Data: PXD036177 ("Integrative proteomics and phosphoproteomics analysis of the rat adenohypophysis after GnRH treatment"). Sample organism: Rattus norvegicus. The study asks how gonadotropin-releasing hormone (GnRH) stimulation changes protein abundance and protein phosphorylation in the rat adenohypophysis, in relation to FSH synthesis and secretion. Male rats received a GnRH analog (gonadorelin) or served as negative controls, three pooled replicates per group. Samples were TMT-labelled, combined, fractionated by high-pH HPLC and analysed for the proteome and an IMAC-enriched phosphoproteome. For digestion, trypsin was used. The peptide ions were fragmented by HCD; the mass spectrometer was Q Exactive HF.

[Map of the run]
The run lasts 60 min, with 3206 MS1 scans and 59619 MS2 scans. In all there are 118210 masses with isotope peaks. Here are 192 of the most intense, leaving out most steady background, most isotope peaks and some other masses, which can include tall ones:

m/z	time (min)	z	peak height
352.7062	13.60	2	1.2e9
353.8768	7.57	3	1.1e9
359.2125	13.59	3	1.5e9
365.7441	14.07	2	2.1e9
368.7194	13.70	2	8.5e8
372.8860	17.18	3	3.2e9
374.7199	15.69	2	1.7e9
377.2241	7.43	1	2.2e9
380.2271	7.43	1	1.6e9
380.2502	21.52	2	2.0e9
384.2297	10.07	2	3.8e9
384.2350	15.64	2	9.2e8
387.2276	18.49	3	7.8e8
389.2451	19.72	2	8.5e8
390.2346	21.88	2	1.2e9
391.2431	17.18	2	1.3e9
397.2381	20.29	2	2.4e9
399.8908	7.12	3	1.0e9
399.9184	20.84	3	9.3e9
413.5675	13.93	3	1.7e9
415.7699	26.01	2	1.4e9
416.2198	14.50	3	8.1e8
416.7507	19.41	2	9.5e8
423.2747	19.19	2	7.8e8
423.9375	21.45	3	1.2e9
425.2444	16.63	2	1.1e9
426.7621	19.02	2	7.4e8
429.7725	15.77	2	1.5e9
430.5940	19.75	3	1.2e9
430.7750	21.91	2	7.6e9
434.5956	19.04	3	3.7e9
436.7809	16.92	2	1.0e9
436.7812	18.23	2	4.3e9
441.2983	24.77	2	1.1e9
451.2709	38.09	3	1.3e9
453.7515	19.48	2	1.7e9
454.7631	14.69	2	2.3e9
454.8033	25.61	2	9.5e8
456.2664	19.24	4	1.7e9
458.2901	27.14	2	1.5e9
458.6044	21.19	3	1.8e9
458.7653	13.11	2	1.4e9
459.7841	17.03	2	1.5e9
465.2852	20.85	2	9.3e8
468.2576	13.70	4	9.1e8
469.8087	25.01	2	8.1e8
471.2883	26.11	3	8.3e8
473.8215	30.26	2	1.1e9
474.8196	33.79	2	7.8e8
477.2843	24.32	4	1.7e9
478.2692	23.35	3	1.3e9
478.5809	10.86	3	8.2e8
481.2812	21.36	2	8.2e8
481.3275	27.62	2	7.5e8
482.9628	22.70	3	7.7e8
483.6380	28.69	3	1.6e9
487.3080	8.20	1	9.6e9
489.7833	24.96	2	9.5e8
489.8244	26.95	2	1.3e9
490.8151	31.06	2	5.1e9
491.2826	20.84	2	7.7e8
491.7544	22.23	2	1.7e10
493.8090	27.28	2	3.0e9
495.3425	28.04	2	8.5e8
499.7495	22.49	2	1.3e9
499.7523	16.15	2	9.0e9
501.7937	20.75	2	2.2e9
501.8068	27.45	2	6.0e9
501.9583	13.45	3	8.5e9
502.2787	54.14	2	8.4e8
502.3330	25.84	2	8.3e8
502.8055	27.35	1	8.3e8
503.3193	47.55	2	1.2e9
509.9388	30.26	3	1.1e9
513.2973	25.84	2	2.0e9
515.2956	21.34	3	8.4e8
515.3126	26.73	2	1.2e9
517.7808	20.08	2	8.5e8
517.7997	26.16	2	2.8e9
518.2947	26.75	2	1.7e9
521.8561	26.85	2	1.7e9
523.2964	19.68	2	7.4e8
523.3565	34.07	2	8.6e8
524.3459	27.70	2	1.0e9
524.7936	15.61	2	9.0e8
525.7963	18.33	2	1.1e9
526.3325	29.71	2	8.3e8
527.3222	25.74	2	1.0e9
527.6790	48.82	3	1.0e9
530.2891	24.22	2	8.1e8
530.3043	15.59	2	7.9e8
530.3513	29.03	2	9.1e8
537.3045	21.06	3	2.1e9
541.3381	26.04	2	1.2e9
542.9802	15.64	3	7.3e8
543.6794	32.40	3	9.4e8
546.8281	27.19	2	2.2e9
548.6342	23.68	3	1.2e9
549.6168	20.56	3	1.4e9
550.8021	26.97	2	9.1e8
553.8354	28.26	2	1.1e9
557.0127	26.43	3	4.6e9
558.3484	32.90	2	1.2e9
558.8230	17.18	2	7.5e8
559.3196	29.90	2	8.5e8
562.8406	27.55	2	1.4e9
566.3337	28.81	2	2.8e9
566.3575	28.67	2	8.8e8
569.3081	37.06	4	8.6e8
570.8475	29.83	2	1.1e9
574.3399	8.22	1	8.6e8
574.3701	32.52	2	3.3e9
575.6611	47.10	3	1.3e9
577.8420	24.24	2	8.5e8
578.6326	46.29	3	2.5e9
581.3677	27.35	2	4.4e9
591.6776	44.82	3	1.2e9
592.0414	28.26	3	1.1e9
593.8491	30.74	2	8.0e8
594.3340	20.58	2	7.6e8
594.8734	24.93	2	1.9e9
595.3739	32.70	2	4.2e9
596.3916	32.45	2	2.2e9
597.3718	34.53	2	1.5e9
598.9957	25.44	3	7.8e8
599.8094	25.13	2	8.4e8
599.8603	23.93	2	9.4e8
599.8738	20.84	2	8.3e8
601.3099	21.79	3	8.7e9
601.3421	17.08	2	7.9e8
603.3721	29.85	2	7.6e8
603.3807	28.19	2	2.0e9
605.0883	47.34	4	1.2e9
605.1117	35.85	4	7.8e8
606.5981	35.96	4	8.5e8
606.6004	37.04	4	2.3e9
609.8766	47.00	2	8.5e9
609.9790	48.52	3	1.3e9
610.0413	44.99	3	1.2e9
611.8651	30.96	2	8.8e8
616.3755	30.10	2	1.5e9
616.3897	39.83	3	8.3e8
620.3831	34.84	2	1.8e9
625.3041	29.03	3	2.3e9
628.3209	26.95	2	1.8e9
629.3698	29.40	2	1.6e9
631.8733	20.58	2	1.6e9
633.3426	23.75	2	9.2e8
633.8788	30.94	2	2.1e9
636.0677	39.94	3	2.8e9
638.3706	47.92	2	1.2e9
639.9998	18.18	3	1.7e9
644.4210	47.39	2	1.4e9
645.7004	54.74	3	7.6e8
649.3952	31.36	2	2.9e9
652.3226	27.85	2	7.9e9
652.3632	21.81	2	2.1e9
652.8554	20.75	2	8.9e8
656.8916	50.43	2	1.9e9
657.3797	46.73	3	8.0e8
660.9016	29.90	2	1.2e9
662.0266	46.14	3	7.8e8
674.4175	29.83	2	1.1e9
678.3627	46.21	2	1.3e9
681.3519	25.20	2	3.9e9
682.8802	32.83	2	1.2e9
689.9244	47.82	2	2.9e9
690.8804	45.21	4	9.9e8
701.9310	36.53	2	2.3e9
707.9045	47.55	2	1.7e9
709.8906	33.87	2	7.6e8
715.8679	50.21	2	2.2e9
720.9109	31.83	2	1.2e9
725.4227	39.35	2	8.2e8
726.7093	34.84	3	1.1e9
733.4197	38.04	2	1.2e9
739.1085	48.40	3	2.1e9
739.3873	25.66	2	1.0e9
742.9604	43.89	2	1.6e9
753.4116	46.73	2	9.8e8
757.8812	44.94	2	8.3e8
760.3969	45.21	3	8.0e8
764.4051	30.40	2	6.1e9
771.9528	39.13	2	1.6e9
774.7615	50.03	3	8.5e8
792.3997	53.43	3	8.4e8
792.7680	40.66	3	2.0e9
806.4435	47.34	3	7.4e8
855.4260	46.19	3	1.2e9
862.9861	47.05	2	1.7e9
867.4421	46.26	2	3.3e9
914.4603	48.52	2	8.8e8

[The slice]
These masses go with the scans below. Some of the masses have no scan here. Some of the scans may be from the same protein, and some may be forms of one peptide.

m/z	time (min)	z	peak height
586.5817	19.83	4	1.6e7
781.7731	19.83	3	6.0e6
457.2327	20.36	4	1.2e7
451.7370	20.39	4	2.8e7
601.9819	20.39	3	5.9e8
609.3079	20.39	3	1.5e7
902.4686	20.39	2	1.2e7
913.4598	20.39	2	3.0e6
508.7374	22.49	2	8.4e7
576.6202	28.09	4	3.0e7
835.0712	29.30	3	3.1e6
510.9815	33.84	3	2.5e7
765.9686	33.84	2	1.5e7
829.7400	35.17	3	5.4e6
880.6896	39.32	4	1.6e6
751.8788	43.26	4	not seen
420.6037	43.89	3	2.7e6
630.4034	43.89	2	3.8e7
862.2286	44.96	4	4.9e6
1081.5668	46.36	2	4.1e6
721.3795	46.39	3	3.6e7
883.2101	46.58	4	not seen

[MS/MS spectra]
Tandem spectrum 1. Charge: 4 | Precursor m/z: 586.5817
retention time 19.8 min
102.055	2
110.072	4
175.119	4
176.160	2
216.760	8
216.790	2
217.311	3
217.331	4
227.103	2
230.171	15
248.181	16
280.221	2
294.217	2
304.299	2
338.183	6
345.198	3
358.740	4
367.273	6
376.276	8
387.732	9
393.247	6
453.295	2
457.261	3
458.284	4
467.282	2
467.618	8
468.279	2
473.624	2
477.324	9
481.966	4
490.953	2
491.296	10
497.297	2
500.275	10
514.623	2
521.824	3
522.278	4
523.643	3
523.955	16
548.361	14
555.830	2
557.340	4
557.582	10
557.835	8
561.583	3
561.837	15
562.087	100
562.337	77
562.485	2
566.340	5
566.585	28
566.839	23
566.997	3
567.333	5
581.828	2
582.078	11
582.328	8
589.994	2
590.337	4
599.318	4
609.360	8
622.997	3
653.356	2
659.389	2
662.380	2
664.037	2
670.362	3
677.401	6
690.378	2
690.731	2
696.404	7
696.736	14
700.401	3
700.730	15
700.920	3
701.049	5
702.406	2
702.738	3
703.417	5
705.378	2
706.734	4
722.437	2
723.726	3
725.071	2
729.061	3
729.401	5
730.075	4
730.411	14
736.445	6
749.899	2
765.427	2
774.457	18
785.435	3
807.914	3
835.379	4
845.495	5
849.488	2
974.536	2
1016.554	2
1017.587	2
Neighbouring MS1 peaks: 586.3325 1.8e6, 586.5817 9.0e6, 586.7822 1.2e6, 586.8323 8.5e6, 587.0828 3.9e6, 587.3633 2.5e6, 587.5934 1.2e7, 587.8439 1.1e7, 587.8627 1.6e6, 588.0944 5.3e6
Leading candidate: [+229.1629]-K[+229.1629]ES[+79.9663]K[+229.1629]EEAPEATK[+229.1629]
Conf.: very strong
Source protein: Microtubule-associated protein 1B (Map1b, P15205)
Peak identities: [(376.28, "y1"), (477.32, "y2"), (548.36, "y3"), (677.40, "y4"), (774.46, "y5"), (387.73, "y5^2"), (845.50, "y6"), (974.54, "y7"), (294.22, "b1^2"), (358.74, "b2^2"), (457.26, "b5^3"), (500.28, "b6^3"), (785.44, "b7^2"), (523.96, "b7^3"), (599.32, "b9^3"), (623.00, "b10^3"), (659.39, "y4-H2O"), (765.43, "y10-H3PO4^2"), (393.25, "b3-H3PO4^2"), (700.92, "b6-H3PO4^2"), (736.45, "b7-H3PO4^2"), (849.49, "b9-H3PO4^2"), (562.09, "precursor-H3PO4^4"), (582.08, "precursor-H2O^4"), (582.33, "precursor-NH3^4"), (102.06, "imm. E"), (230.17, "cleaved tag"), (562.34, "precursor-H3PO4^4+i")]

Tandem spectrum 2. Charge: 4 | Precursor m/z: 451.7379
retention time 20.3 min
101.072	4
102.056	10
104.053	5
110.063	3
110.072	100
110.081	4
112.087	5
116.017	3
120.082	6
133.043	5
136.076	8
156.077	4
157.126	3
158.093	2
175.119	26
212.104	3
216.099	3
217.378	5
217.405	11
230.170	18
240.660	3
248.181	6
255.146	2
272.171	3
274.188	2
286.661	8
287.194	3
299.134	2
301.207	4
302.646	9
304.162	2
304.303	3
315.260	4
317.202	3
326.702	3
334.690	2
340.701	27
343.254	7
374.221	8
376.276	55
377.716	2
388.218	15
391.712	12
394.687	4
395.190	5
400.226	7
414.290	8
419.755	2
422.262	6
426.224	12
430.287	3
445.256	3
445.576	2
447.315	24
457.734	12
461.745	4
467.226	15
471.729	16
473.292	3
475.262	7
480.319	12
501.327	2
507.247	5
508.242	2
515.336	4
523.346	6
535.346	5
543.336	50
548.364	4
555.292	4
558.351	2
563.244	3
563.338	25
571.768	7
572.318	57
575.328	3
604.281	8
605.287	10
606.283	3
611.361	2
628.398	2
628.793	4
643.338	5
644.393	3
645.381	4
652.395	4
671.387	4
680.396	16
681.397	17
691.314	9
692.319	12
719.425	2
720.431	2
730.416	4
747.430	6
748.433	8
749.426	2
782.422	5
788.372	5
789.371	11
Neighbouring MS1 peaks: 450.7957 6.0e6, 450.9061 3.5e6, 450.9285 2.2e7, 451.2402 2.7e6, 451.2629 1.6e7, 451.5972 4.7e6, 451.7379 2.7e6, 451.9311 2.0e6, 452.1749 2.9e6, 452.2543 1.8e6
Leading candidate: [+229.1629]-IHMGNC[+57.0215]AENTAK[+229.1629]
Conf.: very strong
Source protein: Acetyl-CoA acetyltransferase, mitochondrial (Acat1, P17764)
Peak identities: [(376.28, "y1"), (447.32, "y2"), (548.36, "y3"), (343.25, "b1"), (480.32, "b2"), (240.66, "b2^2"), (611.36, "b3"), (334.69, "b4^2"), (782.42, "b5"), (391.71, "b5^2"), (471.73, "b6^2"), (507.25, "b7^2"), (571.77, "b8^2"), (628.79, "b9^2"), (430.29, "y2-NH3"), (644.39, "y4-H2O"), (645.38, "y4-NH3"), (315.26, "a1"), (102.06, "imm. E"), (104.05, "imm. M"), (110.07, "imm. H"), (133.04, "imm. C(cam)"), (230.17, "cleaved tag")]
Likely interfering peptide: [+229.1629]-GYLPSHYER (3+, m/z 450.90): y1 175.12, y2 304.16, y3 467.23, b3 563.34, y4 604.28, y5 691.31, b5 747.43, y6 788.37

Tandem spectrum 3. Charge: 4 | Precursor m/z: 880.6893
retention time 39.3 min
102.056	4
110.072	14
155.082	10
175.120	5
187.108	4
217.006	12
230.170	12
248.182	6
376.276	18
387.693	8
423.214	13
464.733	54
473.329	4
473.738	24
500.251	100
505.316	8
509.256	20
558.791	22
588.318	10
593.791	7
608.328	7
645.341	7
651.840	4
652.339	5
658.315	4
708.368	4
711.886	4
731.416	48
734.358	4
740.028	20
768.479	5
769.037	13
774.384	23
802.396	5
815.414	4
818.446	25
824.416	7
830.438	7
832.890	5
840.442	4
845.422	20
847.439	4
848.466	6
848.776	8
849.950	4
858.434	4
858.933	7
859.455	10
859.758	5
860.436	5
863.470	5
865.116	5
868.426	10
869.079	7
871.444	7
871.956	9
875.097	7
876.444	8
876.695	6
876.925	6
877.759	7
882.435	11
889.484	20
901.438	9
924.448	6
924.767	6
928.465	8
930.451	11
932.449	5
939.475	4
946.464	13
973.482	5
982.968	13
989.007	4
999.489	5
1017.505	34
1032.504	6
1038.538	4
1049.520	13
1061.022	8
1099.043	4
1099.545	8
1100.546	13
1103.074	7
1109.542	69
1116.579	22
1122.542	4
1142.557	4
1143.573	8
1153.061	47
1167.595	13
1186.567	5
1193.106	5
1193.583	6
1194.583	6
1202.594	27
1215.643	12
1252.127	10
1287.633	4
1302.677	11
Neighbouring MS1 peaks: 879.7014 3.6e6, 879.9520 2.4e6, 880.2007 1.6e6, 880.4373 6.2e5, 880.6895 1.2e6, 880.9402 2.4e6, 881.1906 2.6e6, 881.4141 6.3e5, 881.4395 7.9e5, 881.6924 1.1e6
Leading candidate: [+229.1629]-ASAEGEATAVVSPGVTQAVVEEHC[+57.0215]ASPEEK[+229.1629] and a sodium ion in place of a proton (+21.982 Da), position not fixed by the fragments
Conf.: strong
Source protein: Microtubule-associated protein 1B (Map1b, P15205)
Peak identities: [(376.28, "y1"), (505.32, "y2"), (731.42, "y4"), (818.45, "y5"), (889.48, "y6"), (1049.52, "y7"), (1186.57, "y8"), (593.79, "y8^2"), (658.32, "y9^2"), (832.89, "y12^2"), (868.43, "y13^2"), (932.45, "y14^2"), (982.97, "y15^2"), (1032.50, "y16^2"), (1061.02, "y17^2"), (1109.54, "y18^2"), (740.03, "y18^3"), (1153.06, "y19^2"), (769.04, "y19^3"), (1202.59, "y20^2"), (1252.13, "y21^2"), (1287.63, "y22^2"), (588.32, "b4"), (645.34, "b5"), (774.38, "b6"), (845.42, "b7"), (946.46, "b8"), (1017.51, "b9"), (1116.58, "b10"), (1215.64, "b11"), (1302.68, "b12"), (1100.55, "y18-H2O^2"), (1193.58, "y20-H2O^2"), (928.47, "b8-H2O"), (999.49, "b9-H2O"), (876.44, "precursor-NH3^4"), (155.08, "int(PG)"), (187.11, "int(VS)"), (102.06, "imm. E"), (110.07, "imm. H"), (230.17, "cleaved tag"), (876.70, "precursor-NH3^4+i")]

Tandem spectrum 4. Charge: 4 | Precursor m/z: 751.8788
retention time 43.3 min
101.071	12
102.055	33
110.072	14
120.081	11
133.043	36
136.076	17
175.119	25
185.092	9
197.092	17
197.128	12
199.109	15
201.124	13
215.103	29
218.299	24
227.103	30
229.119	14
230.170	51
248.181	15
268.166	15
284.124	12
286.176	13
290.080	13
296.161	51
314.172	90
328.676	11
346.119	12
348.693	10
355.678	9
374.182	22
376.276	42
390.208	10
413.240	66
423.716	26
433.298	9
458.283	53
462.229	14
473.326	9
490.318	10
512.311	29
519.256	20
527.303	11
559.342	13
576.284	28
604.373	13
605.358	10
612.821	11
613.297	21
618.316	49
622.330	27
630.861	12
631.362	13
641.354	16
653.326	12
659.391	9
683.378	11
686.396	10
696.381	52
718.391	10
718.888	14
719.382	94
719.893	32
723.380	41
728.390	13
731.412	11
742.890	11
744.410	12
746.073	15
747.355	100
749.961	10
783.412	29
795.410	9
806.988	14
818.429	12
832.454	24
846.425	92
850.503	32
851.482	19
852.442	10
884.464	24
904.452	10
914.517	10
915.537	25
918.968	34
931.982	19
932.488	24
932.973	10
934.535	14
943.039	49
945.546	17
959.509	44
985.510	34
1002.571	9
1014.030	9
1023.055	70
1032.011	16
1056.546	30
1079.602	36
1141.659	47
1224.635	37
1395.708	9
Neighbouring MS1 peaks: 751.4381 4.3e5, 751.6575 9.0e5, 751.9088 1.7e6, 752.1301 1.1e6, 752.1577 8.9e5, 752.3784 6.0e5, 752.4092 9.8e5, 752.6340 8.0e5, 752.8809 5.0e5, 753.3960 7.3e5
Leading candidate: [+42.0106]-ATVVVEATEPEPSGSIGNPAATTSPSLSHR
Conf.: very strong
Source protein: Microtubule-associated protein 1B (Map1b, P15205)
Peak identities: [(175.12, "y1"), (696.38, "y6"), (348.69, "y6^2"), (783.41, "y7"), (884.46, "y8"), (985.51, "y9"), (1056.55, "y10"), (1224.64, "y12"), (612.82, "y12^2"), (1395.71, "y14"), (918.97, "y19^2"), (1032.01, "y21^2"), (215.10, "b2"), (314.17, "b3"), (413.24, "b4"), (512.31, "b5"), (641.35, "b6"), (197.09, "b2-H2O"), (296.16, "b3-H2O"), (286.18, "a3"), (102.06, "imm. E"), (110.07, "imm. H")]

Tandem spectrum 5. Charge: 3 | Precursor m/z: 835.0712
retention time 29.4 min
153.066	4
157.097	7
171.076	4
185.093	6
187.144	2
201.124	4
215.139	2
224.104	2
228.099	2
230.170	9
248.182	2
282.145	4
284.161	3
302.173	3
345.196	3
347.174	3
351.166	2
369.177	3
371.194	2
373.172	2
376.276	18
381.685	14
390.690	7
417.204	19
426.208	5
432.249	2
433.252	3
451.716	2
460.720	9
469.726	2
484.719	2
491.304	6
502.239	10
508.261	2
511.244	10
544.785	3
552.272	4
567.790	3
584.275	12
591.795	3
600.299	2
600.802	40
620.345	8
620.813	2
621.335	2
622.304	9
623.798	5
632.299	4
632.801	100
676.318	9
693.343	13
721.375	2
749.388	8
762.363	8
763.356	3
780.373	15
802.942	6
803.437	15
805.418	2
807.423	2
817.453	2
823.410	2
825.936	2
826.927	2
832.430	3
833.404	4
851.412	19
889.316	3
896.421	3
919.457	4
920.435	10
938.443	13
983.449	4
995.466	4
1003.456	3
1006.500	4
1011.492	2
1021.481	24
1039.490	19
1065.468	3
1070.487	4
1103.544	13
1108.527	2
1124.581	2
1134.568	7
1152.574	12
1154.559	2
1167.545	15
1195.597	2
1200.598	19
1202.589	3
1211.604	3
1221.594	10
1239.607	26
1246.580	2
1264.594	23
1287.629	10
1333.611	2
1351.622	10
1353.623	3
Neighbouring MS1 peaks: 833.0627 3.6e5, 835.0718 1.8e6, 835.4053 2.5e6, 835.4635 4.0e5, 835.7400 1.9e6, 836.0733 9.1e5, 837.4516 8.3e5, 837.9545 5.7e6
Leading candidate: [+229.1629]-DYNASASTISPPSSM[+15.9949]EEDK[+229.1629]
Conf.: very strong
Source protein: Microtubule-associated protein 1B (Map1b, P15205)
Peak identities: [(376.28, "y1"), (491.30, "y2"), (620.35, "y3"), (749.39, "y4"), (896.42, "y5"), (983.45, "y6"), (1070.49, "y7"), (1167.55, "y8"), (584.28, "y8^2"), (1264.59, "y9"), (632.80, "y9^2"), (1351.62, "y10"), (676.32, "y10^2"), (345.20, "b1"), (508.26, "b2"), (622.30, "b3"), (693.34, "b4"), (780.37, "b5"), (851.41, "b6"), (938.44, "b7"), (1039.49, "b8"), (1152.57, "b9"), (1239.61, "b10"), (832.43, "y5-CH4SO"), (919.46, "y6-CH4SO"), (1103.54, "y8-CH4SO"), (552.27, "y8-CH4SO^2"), (1200.60, "y9-CH4SO"), (1246.58, "y9-H2O"), (600.80, "y9-CH4SO^2"), (623.80, "y9-H2O^2"), (1287.63, "y10-CH4SO"), (1333.61, "y10-H2O"), (762.36, "b5-H2O"), (833.40, "b6-H2O"), (920.44, "b7-H2O"), (1021.48, "b8-H2O"), (1134.57, "b9-H2O"), (1221.59, "b10-H2O"), (823.41, "a6"), (1011.49, "a8"), (1124.58, "a9"), (1211.60, "a10"), (157.10, "int(SP-CO)"), (185.09, "int(SP)"), (187.14, "int(TI-CO)"), (201.12, "int(IS)"), (215.14, "int(TI)"), (282.15, "int(SPP)"), (284.16, "int(STI-H2O)"), (302.17, "int(STI)"), (369.18, "int(SPPS)"), (230.17, "cleaved tag")]

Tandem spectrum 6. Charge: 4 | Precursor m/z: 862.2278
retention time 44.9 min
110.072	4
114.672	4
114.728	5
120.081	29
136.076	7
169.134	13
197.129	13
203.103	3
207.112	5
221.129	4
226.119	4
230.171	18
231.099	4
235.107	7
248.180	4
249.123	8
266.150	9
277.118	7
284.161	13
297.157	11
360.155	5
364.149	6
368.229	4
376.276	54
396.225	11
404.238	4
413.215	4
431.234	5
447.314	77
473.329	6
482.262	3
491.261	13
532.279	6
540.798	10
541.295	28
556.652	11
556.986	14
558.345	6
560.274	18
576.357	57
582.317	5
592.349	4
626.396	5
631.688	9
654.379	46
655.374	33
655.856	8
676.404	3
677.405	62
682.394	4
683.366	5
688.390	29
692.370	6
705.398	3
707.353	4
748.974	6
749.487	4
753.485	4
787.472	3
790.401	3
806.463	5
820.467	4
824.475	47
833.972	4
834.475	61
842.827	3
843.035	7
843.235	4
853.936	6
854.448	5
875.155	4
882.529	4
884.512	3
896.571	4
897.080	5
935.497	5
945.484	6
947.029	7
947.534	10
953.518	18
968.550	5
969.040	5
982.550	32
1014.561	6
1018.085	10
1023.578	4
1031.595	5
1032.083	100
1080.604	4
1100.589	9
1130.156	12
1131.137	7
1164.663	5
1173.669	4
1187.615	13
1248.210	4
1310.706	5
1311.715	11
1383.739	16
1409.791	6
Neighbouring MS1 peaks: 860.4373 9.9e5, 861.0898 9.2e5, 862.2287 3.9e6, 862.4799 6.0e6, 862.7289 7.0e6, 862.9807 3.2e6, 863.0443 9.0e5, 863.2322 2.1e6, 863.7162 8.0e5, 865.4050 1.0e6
Leading candidate: [+229.1629]-SSHLPTEVTEK[+229.1629]PQAVPVSFEFTEAK[+229.1629]
Conf.: very strong
Source protein: Microtubule-associated protein 1B (Map1b, P15205)
Peak identities: [(376.28, "y1"), (447.31, "y2"), (576.36, "y3"), (677.41, "y4"), (824.48, "y5"), (953.52, "y6"), (1100.59, "y7"), (1187.62, "y8"), (1383.74, "y10"), (692.37, "y10^2"), (404.24, "b2"), (541.30, "b3"), (654.38, "b4"), (491.26, "b7^2"), (540.80, "b8^2"), (834.48, "b11^2"), (556.65, "b11^3"), (947.03, "b13^2"), (631.69, "b13^3"), (982.55, "b14^2"), (655.37, "b14^3"), (1032.08, "b15^2"), (688.39, "b15^3"), (1130.16, "b17^2"), (1173.67, "b18^2"), (1311.72, "b20^2"), (558.35, "y3-H2O"), (806.46, "y5-H2O"), (935.50, "y6-H2O"), (683.37, "y10-H2O^2"), (482.26, "b7-H2O^2"), (582.32, "b9-H2O^2"), (1023.58, "b15-NH3^2"), (1164.66, "b18-H2O^2"), (169.13, "int(VP-CO)"), (197.13, "int(VP)"), (203.10, "int(TE-CO)"), (207.11, "int(SF-CO)"), (221.13, "int(FT-CO)"), (226.12, "int(PQ)"), (231.10, "int(TE)"), (235.11, "int(SF)"), (249.12, "int(FT)"), (266.15, "int(PVS-H2O)"), (277.12, "int(FE)"), (284.16, "int(PVS)"), (297.16, "int(PQA)"), (364.15, "int(SFE)"), (396.23, "int(PQAV)"), (560.27, "int(PVSFE)"), (592.35, "int(PQAVPV)"), (110.07, "imm. H"), (120.08, "imm. F"), (230.17, "cleaved tag"), (556.99, "b11^3+i"), (947.53, "b13^2+i")]

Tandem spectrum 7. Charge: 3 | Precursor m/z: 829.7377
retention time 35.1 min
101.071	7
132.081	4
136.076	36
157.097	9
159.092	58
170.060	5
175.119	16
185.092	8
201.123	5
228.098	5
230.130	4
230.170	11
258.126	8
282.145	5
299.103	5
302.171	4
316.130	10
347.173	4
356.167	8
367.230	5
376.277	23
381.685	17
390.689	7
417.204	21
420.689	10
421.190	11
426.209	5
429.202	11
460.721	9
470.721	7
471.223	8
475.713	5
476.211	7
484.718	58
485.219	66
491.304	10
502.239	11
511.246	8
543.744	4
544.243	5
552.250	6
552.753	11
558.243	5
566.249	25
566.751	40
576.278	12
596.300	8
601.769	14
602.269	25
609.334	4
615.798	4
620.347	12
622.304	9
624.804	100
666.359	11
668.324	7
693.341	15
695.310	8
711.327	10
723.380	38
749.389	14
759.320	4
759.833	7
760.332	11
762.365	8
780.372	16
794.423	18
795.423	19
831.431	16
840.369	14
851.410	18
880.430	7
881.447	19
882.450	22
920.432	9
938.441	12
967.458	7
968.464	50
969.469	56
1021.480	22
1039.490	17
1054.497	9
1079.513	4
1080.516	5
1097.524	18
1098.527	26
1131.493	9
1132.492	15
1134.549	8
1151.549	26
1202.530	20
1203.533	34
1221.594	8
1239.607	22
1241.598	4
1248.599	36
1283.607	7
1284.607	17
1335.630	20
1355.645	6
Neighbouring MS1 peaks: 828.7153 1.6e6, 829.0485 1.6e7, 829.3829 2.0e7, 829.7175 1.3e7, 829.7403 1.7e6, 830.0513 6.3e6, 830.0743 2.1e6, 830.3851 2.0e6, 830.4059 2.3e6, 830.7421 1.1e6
Against scan 5, the neutral mass is about 16.00 Da lighter. Shared peaks include that scan's b6, b7, b8, b10, y1, y2, y3 and y4. Moved by the same mass, divided by the ion's charge: that scan's y5 to 880.43, y6 to 967.46, y7 to 1054.50, y8 to 1151.55, y8^2 to 576.28.
Leading candidate: [+229.1629]-DYNASASTISPPSSMEEDK[+229.1629]
Conf.: very strong
Source protein: Microtubule-associated protein 1B (Map1b, P15205)
Peak identities: [(376.28, "y1"), (491.30, "y2"), (620.35, "y3"), (749.39, "y4"), (880.43, "y5"), (967.46, "y6"), (1054.50, "y7"), (1151.55, "y8"), (576.28, "y8^2"), (1248.60, "y9"), (624.80, "y9^2"), (1335.63, "y10"), (668.32, "y10^2"), (622.30, "b3"), (693.34, "b4"), (780.37, "b5"), (851.41, "b6"), (938.44, "b7"), (1039.49, "b8"), (1239.61, "b10"), (615.80, "y9-H2O^2"), (762.37, "b5-H2O"), (920.43, "b7-H2O"), (1021.48, "b8-H2O"), (1221.59, "b10-H2O"), (282.15, "int(SPP)"), (302.17, "int(STI)"), (136.08, "imm. Y"), (230.17, "cleaved tag")]

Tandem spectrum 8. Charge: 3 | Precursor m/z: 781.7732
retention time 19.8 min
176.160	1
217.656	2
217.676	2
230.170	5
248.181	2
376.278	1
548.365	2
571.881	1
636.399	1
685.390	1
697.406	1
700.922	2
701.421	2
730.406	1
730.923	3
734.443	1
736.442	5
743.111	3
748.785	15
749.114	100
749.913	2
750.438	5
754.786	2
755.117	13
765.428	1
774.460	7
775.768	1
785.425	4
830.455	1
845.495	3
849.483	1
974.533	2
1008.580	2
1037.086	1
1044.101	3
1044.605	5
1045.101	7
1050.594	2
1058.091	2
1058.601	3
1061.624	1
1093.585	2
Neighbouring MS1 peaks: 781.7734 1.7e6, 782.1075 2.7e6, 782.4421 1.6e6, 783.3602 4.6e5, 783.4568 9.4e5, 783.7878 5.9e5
The same neutral mass as scan 1, in a different charge state and at about the same time. Recurring here: scan 1's b7^2, y1, y3, y5, y6 and y7.
Leading candidate: [+229.1629]-K[+229.1629]ES[+79.9663]K[+229.1629]EEAPEATK[+229.1629]
Conf.: very strong
Source protein: Microtubule-associated protein 1B (Map1b, P15205)
Peak identities: [(376.28, "y1"), (548.37, "y3"), (774.46, "y5"), (845.50, "y6"), (974.53, "y7"), (730.92, "y9^2"), (685.39, "b5^2"), (749.91, "b6^2"), (785.43, "b7^2"), (765.43, "y10-H3PO4^2"), (571.88, "b4-H3PO4^2"), (636.40, "b5-H3PO4^2"), (700.92, "b6-H3PO4^2"), (736.44, "b7-H3PO4^2"), (849.48, "b9-H3PO4^2"), (749.11, "precursor-H3PO4^3"), (775.77, "precursor-H2O^3"), (230.17, "cleaved tag"), (701.42, "b6-H3PO4^2+i")]

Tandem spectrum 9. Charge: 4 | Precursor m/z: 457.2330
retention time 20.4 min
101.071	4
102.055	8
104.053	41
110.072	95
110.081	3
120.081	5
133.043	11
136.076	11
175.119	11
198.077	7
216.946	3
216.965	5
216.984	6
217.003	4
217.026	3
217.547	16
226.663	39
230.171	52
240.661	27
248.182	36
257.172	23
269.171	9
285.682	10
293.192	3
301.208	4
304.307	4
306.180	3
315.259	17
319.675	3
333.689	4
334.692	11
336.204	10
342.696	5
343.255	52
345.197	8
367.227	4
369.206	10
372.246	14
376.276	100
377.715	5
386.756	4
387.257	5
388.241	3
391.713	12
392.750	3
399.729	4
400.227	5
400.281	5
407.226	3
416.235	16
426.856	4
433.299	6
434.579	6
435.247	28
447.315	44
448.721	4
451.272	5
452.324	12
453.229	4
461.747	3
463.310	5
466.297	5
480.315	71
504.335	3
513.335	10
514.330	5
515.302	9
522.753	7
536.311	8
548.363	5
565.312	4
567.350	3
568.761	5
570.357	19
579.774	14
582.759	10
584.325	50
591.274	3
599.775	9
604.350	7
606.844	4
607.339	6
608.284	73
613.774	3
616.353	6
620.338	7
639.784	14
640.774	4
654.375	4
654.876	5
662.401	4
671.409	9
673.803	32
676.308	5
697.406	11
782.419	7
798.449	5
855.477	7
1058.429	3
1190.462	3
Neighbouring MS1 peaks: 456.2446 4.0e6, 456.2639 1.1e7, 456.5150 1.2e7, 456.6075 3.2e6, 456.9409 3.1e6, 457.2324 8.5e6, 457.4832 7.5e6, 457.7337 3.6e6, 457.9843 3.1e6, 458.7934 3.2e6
Compared with scan 2, the neutral mass is about 21.98 Da heavier. Recurring here: that scan's b2, b2^2, b4^2, b5, b5^2, y1, y2 and y3. Moved by the same mass, divided by the ion's charge: scan 2's b8^2 to 582.76, b9^2 to 639.78.
Leading candidate: [+229.1629]-IHMGNC[+57.0215]AENTAK[+229.1629] with a sodium ion in place of a proton (+21.982 Da) (unlocalised)
Conf.: strong
Source protein: Acetyl-CoA acetyltransferase, mitochondrial (Acat1, P17764)
Peak identities: [(376.28, "y1"), (447.32, "y2"), (548.36, "y3"), (662.40, "y4"), (522.75, "y7^2"), (579.77, "y8^2"), (608.28, "y9^2"), (673.80, "y10^2"), (343.26, "b1"), (480.32, "b2"), (240.66, "b2^2"), (306.18, "b3^2"), (334.69, "b4^2"), (782.42, "b5"), (391.71, "b5^2"), (582.76, "b8^2"), (639.78, "b9^2"), (599.78, "y9-NH3^2"), (315.26, "a1"), (452.32, "a2"), (104.05, "imm. M"), (110.07, "imm. H"), (133.04, "imm. C(cam)"), (230.17, "cleaved tag")]

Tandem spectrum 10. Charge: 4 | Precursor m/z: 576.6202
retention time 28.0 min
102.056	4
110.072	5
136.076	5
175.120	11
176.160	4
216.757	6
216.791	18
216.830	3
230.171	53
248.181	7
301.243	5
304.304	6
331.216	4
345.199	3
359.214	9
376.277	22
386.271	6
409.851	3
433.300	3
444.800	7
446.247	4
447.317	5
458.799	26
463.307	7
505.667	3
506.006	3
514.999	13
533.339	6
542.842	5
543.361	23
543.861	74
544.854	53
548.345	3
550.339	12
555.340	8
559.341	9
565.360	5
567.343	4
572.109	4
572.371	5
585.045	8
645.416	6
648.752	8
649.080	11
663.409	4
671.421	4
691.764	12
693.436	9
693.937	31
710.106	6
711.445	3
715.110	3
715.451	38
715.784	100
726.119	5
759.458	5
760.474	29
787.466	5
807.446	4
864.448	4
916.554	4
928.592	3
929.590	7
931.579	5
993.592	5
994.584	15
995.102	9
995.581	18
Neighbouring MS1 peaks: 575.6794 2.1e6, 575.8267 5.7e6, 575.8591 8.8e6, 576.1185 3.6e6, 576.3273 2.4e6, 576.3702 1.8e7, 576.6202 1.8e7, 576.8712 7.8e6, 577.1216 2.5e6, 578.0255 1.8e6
Leading candidate: [+229.1629]-ESLK[+229.1629]PATK[+229.1629]PLSSK[+229.1629] via the M+1 peak
Conf.: very strong
Source protein: Microtubule-associated protein 1B (Map1b, P15205)
Peak identities: [(376.28, "y1"), (463.31, "y2"), (550.34, "y3"), (760.47, "y5"), (645.42, "y8^2"), (693.94, "y9^2"), (648.75, "y12^3"), (359.21, "b1"), (446.25, "b2"), (458.80, "b4^2"), (542.84, "b6^2"), (515.00, "b8^3"), (585.05, "b10^3"), (331.22, "a1"), (572.11, "precursor-NH3^4"), (102.06, "imm. E"), (230.17, "cleaved tag")]

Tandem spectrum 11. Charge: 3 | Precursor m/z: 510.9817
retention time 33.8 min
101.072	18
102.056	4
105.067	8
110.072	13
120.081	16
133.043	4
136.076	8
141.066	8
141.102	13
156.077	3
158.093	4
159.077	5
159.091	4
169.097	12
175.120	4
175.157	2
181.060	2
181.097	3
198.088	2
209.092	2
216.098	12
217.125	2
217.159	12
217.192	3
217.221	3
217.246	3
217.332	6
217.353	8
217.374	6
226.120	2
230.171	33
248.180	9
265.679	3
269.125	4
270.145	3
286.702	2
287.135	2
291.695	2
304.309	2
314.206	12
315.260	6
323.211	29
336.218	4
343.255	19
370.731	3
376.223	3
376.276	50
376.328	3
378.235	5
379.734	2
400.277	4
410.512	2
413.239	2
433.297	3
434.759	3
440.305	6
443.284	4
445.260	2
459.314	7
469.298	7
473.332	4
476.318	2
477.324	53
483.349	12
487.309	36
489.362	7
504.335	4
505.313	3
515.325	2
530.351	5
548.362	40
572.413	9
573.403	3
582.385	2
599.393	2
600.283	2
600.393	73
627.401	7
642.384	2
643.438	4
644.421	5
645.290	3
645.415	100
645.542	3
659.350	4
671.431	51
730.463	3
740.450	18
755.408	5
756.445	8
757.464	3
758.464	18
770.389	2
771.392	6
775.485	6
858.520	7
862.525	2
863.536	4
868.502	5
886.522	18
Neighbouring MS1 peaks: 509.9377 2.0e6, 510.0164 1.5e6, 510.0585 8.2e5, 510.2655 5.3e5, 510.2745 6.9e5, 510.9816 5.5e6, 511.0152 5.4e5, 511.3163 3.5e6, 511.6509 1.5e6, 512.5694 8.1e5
Leading candidate: [+229.1629]-LGSLASQPATK[+229.1629]
Conf.: very strong
Source protein: Acetyl-CoA acetyltransferase, mitochondrial (Acat1, P17764)
Peak identities: [(376.28, "y1"), (477.32, "y2"), (548.36, "y3"), (645.42, "y4"), (323.21, "y4^2"), (343.26, "b1"), (400.28, "b2"), (487.31, "b3"), (600.39, "b4"), (671.43, "b5"), (758.46, "b6"), (886.52, "b7"), (530.35, "y3-H2O"), (265.68, "y3-H2O^2"), (627.40, "y4-H2O"), (314.21, "y4-H2O^2"), (756.45, "y5-NH3"), (378.24, "y5-H2O^2"), (469.30, "b3-H2O"), (582.39, "b4-H2O"), (740.45, "b6-H2O"), (315.26, "a1"), (459.31, "a3"), (643.44, "a5"), (730.46, "a6"), (141.07, "int(AS-H2O)"), (141.10, "int(PA-CO)"), (159.08, "int(AS)"), (169.10, "int(PA)"), (198.09, "int(SQ-H2O)"), (216.10, "int(SQ)"), (226.12, "int(QP)"), (269.13, "int(ASQ-H2O)"), (270.15, "int(PAT)"), (287.14, "int(ASQ)"), (101.07, "imm. Q"), (230.17, "cleaved tag")]

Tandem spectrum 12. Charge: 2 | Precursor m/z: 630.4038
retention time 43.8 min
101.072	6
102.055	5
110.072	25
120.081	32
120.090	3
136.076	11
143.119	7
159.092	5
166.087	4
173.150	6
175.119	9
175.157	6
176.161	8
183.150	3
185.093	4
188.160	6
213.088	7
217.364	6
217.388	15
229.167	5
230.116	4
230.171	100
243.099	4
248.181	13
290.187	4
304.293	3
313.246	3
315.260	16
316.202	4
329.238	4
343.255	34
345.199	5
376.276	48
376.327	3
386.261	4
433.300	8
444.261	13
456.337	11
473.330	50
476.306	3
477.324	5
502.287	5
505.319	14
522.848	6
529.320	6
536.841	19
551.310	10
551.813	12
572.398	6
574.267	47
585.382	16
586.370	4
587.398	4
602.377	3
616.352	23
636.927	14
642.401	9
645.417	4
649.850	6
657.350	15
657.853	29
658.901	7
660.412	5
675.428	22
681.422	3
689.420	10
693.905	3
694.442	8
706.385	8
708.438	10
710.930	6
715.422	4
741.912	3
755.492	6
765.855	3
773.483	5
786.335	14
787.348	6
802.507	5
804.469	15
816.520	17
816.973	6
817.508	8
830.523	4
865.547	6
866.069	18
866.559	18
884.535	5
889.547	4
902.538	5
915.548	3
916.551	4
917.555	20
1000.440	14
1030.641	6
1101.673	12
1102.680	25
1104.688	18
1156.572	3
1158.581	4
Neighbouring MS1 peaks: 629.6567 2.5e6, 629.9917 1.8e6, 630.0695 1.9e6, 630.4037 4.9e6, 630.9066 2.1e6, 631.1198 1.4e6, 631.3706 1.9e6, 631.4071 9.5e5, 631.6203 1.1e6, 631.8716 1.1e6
Leading candidate: [+229.1629]-ILEGLEK[+229.1629]
Conf.: weak
Runners-up: [+229.1629]-LLEGIEK[+229.1629] [weak]
Source protein: Microtubule-associated protein 1B (Map1b, P15205) (or a close relative)
Peak identities (first sequence): [(376.28, "y1"), (505.32, "y2"), (675.43, "y4"), (804.47, "y5"), (917.56, "y6"), (343.26, "b1"), (456.34, "b2"), (585.38, "b3"), (642.40, "b4"), (755.49, "b5"), (884.54, "b6"), (315.26, "a1"), (102.06, "imm. E"), (230.17, "cleaved tag")]

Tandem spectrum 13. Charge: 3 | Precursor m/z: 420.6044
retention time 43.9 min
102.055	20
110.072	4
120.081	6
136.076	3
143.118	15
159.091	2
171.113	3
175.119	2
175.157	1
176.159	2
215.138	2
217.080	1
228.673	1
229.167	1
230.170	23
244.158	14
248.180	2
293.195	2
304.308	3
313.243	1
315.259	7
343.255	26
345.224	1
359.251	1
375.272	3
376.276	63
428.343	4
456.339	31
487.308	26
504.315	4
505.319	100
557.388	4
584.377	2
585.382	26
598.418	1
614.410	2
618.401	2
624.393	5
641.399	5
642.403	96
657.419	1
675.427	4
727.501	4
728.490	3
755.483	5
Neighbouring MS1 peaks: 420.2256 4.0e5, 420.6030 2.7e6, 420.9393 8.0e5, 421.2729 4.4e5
Leading candidate: [+229.1629]-ILEGLEK[+229.1629]
Conf.: weak
Runners-up: [+229.1629]-LLEGIEK[+229.1629] [weak]
Source protein: Microtubule-associated protein 1B (Map1b, P15205) (or a close relative)
Peak identities (first sequence): [(376.28, "y1"), (505.32, "y2"), (618.40, "y3"), (675.43, "y4"), (343.26, "b1"), (456.34, "b2"), (585.38, "b3"), (642.40, "b4"), (755.48, "b5"), (359.25, "y1-NH3"), (487.31, "y2-H2O"), (244.16, "y2-H2O^2"), (657.42, "y4-H2O"), (624.39, "b4-H2O"), (315.26, "a1"), (428.34, "a2"), (557.39, "a3"), (614.41, "a4"), (143.12, "int(GL-CO)"), (171.11, "int(GL)"), (102.06, "imm. E"), (230.17, "cleaved tag")]

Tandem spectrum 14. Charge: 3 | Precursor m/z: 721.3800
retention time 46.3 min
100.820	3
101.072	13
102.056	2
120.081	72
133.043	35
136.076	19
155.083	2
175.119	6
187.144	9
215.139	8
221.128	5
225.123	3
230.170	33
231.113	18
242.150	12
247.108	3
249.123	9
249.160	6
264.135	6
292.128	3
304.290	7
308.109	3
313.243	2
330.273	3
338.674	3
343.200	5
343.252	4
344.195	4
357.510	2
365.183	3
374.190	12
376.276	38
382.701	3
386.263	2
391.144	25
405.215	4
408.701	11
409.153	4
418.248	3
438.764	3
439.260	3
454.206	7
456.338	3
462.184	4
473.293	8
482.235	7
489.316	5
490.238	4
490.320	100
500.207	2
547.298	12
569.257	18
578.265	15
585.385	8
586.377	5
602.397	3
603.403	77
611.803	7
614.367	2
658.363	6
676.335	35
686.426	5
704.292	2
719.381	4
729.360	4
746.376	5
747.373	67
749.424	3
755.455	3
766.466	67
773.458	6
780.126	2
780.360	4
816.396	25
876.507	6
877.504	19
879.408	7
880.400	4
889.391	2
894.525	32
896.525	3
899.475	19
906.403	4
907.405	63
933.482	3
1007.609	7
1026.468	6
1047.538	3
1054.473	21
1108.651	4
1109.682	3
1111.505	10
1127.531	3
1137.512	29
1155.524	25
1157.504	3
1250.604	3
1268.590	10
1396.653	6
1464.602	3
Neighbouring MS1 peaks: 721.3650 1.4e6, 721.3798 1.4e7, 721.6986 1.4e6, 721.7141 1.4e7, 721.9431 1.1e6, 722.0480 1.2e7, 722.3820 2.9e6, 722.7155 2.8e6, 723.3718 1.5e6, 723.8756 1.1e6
Leading candidate: [+229.1629]-STEEAC[+57.0215]FTLQYLNK[+229.1629]
Conf.: very strong
Source protein: Microtubule-associated protein 1B (Map1b, P15205)
Peak identities: [(376.28, "y1"), (490.32, "y2"), (603.40, "y3"), (766.47, "y4"), (894.53, "y5"), (1007.61, "y6"), (1108.65, "y7"), (418.25, "b2"), (547.30, "b3"), (676.34, "b4"), (747.37, "b5"), (907.41, "b6"), (1054.47, "b7"), (1155.52, "b8"), (1396.65, "b10"), (473.29, "y2-NH3"), (586.38, "y3-NH3"), (877.50, "y5-NH3"), (729.36, "b5-H2O"), (889.39, "b6-H2O"), (1137.51, "b8-H2O"), (1250.60, "b9-H2O"), (719.38, "a5"), (879.41, "a6"), (1127.53, "a8"), (187.14, "int(TL-CO)"), (215.14, "int(TL)"), (221.13, "int(FT-CO)"), (231.11, "int(FT-H2O)"), (242.15, "int(LQ)"), (249.12, "int(FT)"), (264.14, "int(QY-CO)"), (292.13, "int(QY)"), (308.11, "int(C[+57.0215]F)"), (343.20, "int(TLQ)"), (391.14, "int(C[+57.0215]FT-H2O)"), (405.22, "int(LQY)"), (409.15, "int(C[+57.0215]FT)"), (101.07, "imm. Q"), (102.06, "imm. E"), (120.08, "imm. F"), (133.04, "imm. C(cam)"), (136.08, "imm. Y"), (230.17, "cleaved tag")]

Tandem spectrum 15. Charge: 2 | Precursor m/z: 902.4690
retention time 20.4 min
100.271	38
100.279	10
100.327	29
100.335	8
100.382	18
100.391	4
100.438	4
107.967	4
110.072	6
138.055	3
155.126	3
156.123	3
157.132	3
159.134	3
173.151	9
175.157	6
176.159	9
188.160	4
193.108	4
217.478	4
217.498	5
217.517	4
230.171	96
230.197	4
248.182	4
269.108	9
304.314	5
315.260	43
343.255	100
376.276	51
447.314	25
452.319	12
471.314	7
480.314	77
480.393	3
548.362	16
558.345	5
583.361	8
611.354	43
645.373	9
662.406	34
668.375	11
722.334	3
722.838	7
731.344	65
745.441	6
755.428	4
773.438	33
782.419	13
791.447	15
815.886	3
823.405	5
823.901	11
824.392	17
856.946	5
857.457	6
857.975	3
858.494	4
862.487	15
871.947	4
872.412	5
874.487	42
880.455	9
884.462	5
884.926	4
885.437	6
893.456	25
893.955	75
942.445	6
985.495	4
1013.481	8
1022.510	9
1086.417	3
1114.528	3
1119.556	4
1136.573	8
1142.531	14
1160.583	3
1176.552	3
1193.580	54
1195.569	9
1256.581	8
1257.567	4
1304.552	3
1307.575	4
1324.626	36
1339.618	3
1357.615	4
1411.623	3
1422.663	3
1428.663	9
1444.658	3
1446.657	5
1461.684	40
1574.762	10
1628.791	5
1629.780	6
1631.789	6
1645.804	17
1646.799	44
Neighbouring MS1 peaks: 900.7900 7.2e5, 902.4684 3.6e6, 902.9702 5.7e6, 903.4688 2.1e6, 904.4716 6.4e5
The same neutral mass as scan 2, in a different charge state and at about the same time. Shared peaks include scan 2's b1, b2, b3, b5, y1, y2 and y3.
Leading candidate: [+229.1629]-IHMGNC[+57.0215]AENTAK[+229.1629]
Conf.: very strong
Source protein: Acetyl-CoA acetyltransferase, mitochondrial (Acat1, P17764)
Peak identities: [(376.28, "y1"), (447.31, "y2"), (548.36, "y3"), (662.41, "y4"), (791.45, "y5"), (862.49, "y6"), (1022.51, "y7"), (1193.58, "y9"), (1324.63, "y10"), (1461.68, "y11"), (731.34, "y11^2"), (343.26, "b1"), (480.31, "b2"), (611.35, "b3"), (668.38, "b4"), (782.42, "b5"), (942.45, "b6"), (1013.48, "b7"), (1142.53, "b8"), (1256.58, "b9"), (1357.62, "b10"), (1428.66, "b11"), (645.37, "y4-NH3"), (773.44, "y5-H2O"), (1176.55, "y9-NH3"), (1444.66, "y11-NH3"), (722.33, "y11-H2O^2"), (722.84, "y11-NH3^2"), (1339.62, "b10-H2O"), (1411.62, "b11-NH3"), (315.26, "a1"), (452.32, "a2"), (583.36, "a3"), (985.50, "a7"), (893.46, "precursor-H2O^2"), (893.96, "precursor-NH3^2"), (269.11, "int(HM)"), (110.07, "imm. H"), (230.17, "cleaved tag")]

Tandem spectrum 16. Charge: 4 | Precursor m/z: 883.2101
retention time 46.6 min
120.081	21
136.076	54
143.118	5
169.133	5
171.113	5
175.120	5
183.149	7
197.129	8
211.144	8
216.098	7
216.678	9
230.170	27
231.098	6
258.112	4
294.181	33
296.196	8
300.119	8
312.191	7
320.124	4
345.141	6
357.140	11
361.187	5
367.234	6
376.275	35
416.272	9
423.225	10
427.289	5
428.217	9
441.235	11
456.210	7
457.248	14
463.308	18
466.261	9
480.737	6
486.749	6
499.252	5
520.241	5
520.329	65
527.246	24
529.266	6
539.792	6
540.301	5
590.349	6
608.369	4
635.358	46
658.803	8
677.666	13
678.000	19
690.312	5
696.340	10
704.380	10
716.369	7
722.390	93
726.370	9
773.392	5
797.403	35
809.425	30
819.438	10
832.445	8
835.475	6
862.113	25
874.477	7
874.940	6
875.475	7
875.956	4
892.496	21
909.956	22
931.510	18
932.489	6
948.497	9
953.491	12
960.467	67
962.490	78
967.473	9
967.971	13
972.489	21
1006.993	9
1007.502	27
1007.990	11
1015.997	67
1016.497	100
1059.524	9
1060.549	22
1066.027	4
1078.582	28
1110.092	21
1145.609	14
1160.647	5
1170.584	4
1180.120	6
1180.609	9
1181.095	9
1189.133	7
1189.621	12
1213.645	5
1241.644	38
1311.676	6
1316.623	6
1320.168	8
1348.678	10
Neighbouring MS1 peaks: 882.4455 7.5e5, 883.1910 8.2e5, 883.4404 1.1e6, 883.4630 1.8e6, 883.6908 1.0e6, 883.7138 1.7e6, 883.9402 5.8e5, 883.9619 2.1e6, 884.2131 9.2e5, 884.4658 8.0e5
Leading candidate: [+229.1629]-YESSLYSQEYSK[+229.1629]PVVASFNGLSDGSK[+229.1629]
Conf.: strong
Source protein: Microtubule-associated protein 1B (Map1b, P15205)
Peak identities: [(376.28, "y1"), (463.31, "y2"), (520.33, "y3"), (635.36, "y4"), (722.39, "y5"), (835.48, "y6"), (892.50, "y7"), (1311.68, "y11"), (696.34, "b4"), (809.43, "b5"), (972.49, "b6"), (1059.52, "b7"), (1316.62, "b9"), (962.49, "b12^2"), (1060.55, "b14^2"), (1110.09, "b15^2"), (1145.61, "b16^2"), (1189.13, "b17^2"), (704.38, "y5-H2O"), (874.48, "y7-H2O"), (875.48, "y7-NH3"), (953.49, "b12-H2O^2"), (1180.12, "b17-H2O^2"), (1180.61, "b17-NH3^2"), (296.20, "int(PVV)"), (345.14, "int(SQE)"), (367.23, "int(PVVA)"), (120.08, "imm. F"), (136.08, "imm. Y"), (230.17, "cleaved tag")]

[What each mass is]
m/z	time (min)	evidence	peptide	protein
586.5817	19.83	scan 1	[+229.1629]-K[+229.1629]ES[+79.9663]K[+229.1629]EEAPEATK[+229.1629]	Map1b
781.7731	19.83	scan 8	[+229.1629]-K[+229.1629]ES[+79.9663]K[+229.1629]EEAPEATK[+229.1629]	Map1b
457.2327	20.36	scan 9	[+229.1629]-IHMGNC[+57.0215]AENTAK[+229.1629] + a sodium ion in place of a proton (+21.982 Da) (site open)	Acat1
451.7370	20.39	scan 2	[+229.1629]-IHMGNC[+57.0215]AENTAK[+229.1629]	Acat1
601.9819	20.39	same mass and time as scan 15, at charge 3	[+229.1629]-IHMGNC[+57.0215]AENTAK[+229.1629]	Acat1
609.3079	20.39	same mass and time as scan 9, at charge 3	[+229.1629]-IHMGNC[+57.0215]AENTAK[+229.1629] with a sodium ion in place of a proton (+21.982 Da); the site is not settled	Acat1
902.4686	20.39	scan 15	[+229.1629]-IHMGNC[+57.0215]AENTAK[+229.1629]	Acat1
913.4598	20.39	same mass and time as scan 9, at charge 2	[+229.1629]-IHMGNC[+57.0215]AENTAK[+229.1629], carrying a sodium ion in place of a proton (+21.982 Da) at an undetermined site	Acat1
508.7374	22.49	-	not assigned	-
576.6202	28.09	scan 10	[+229.1629]-ESLK[+229.1629]PATK[+229.1629]PLSSK[+229.1629] via the M+1 peak	Map1b
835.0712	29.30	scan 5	[+229.1629]-DYNASASTISPPSSM[+15.9949]EEDK[+229.1629]	Map1b
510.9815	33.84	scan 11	[+229.1629]-LGSLASQPATK[+229.1629]	Acat1
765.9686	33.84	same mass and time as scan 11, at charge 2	[+229.1629]-LGSLASQPATK[+229.1629]	Acat1
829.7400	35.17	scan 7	[+229.1629]-DYNASASTISPPSSMEEDK[+229.1629]	Map1b
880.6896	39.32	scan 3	[+229.1629]-ASAEGEATAVVSPGVTQAVVEEHC[+57.0215]ASPEEK[+229.1629] + a sodium ion in place of a proton (+21.982 Da) (site open)	Map1b
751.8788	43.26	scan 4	[+42.0106]-ATVVVEATEPEPSGSIGNPAATTSPSLSHR	Map1b
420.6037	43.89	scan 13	[+229.1629]-ILEGLEK[+229.1629] (I or L uncertain)	Map1b (or a close relative)
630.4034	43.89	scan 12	[+229.1629]-ILEGLEK[+229.1629] (I or L uncertain)	Map1b (or a close relative)
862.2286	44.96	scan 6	[+229.1629]-SSHLPTEVTEK[+229.1629]PQAVPVSFEFTEAK[+229.1629]	Map1b
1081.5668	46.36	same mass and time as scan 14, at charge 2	[+229.1629]-STEEAC[+57.0215]FTLQYLNK[+229.1629]	Map1b
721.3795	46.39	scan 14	[+229.1629]-STEEAC[+57.0215]FTLQYLNK[+229.1629]	Map1b
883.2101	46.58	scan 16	[+229.1629]-YESSLYSQEYSK[+229.1629]PVVASFNGLSDGSK[+229.1629]	Map1b

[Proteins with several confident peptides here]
- Scans 1, 3, 4, 5, 6, 7, 8, 10, 12, 13, 14 and 16: 9 peptides of Microtubule-associated protein 1B (Map1b, P15205). These scans cover residues 2-31, 377-390, 498-504, 543-555, 559-570, 1159-1184, 1192-1210, 1280-1309 and 1338-1362 of its 2461 residues. 1 of the peptides could also come from a close relative.
- Scans 2, 9, 11 and 15: 2 peptides of Acetyl-CoA acetyltransferase, mitochondrial (Acat1, P17764). These scans cover residues 53-63 and 188-199 of its 424 residues.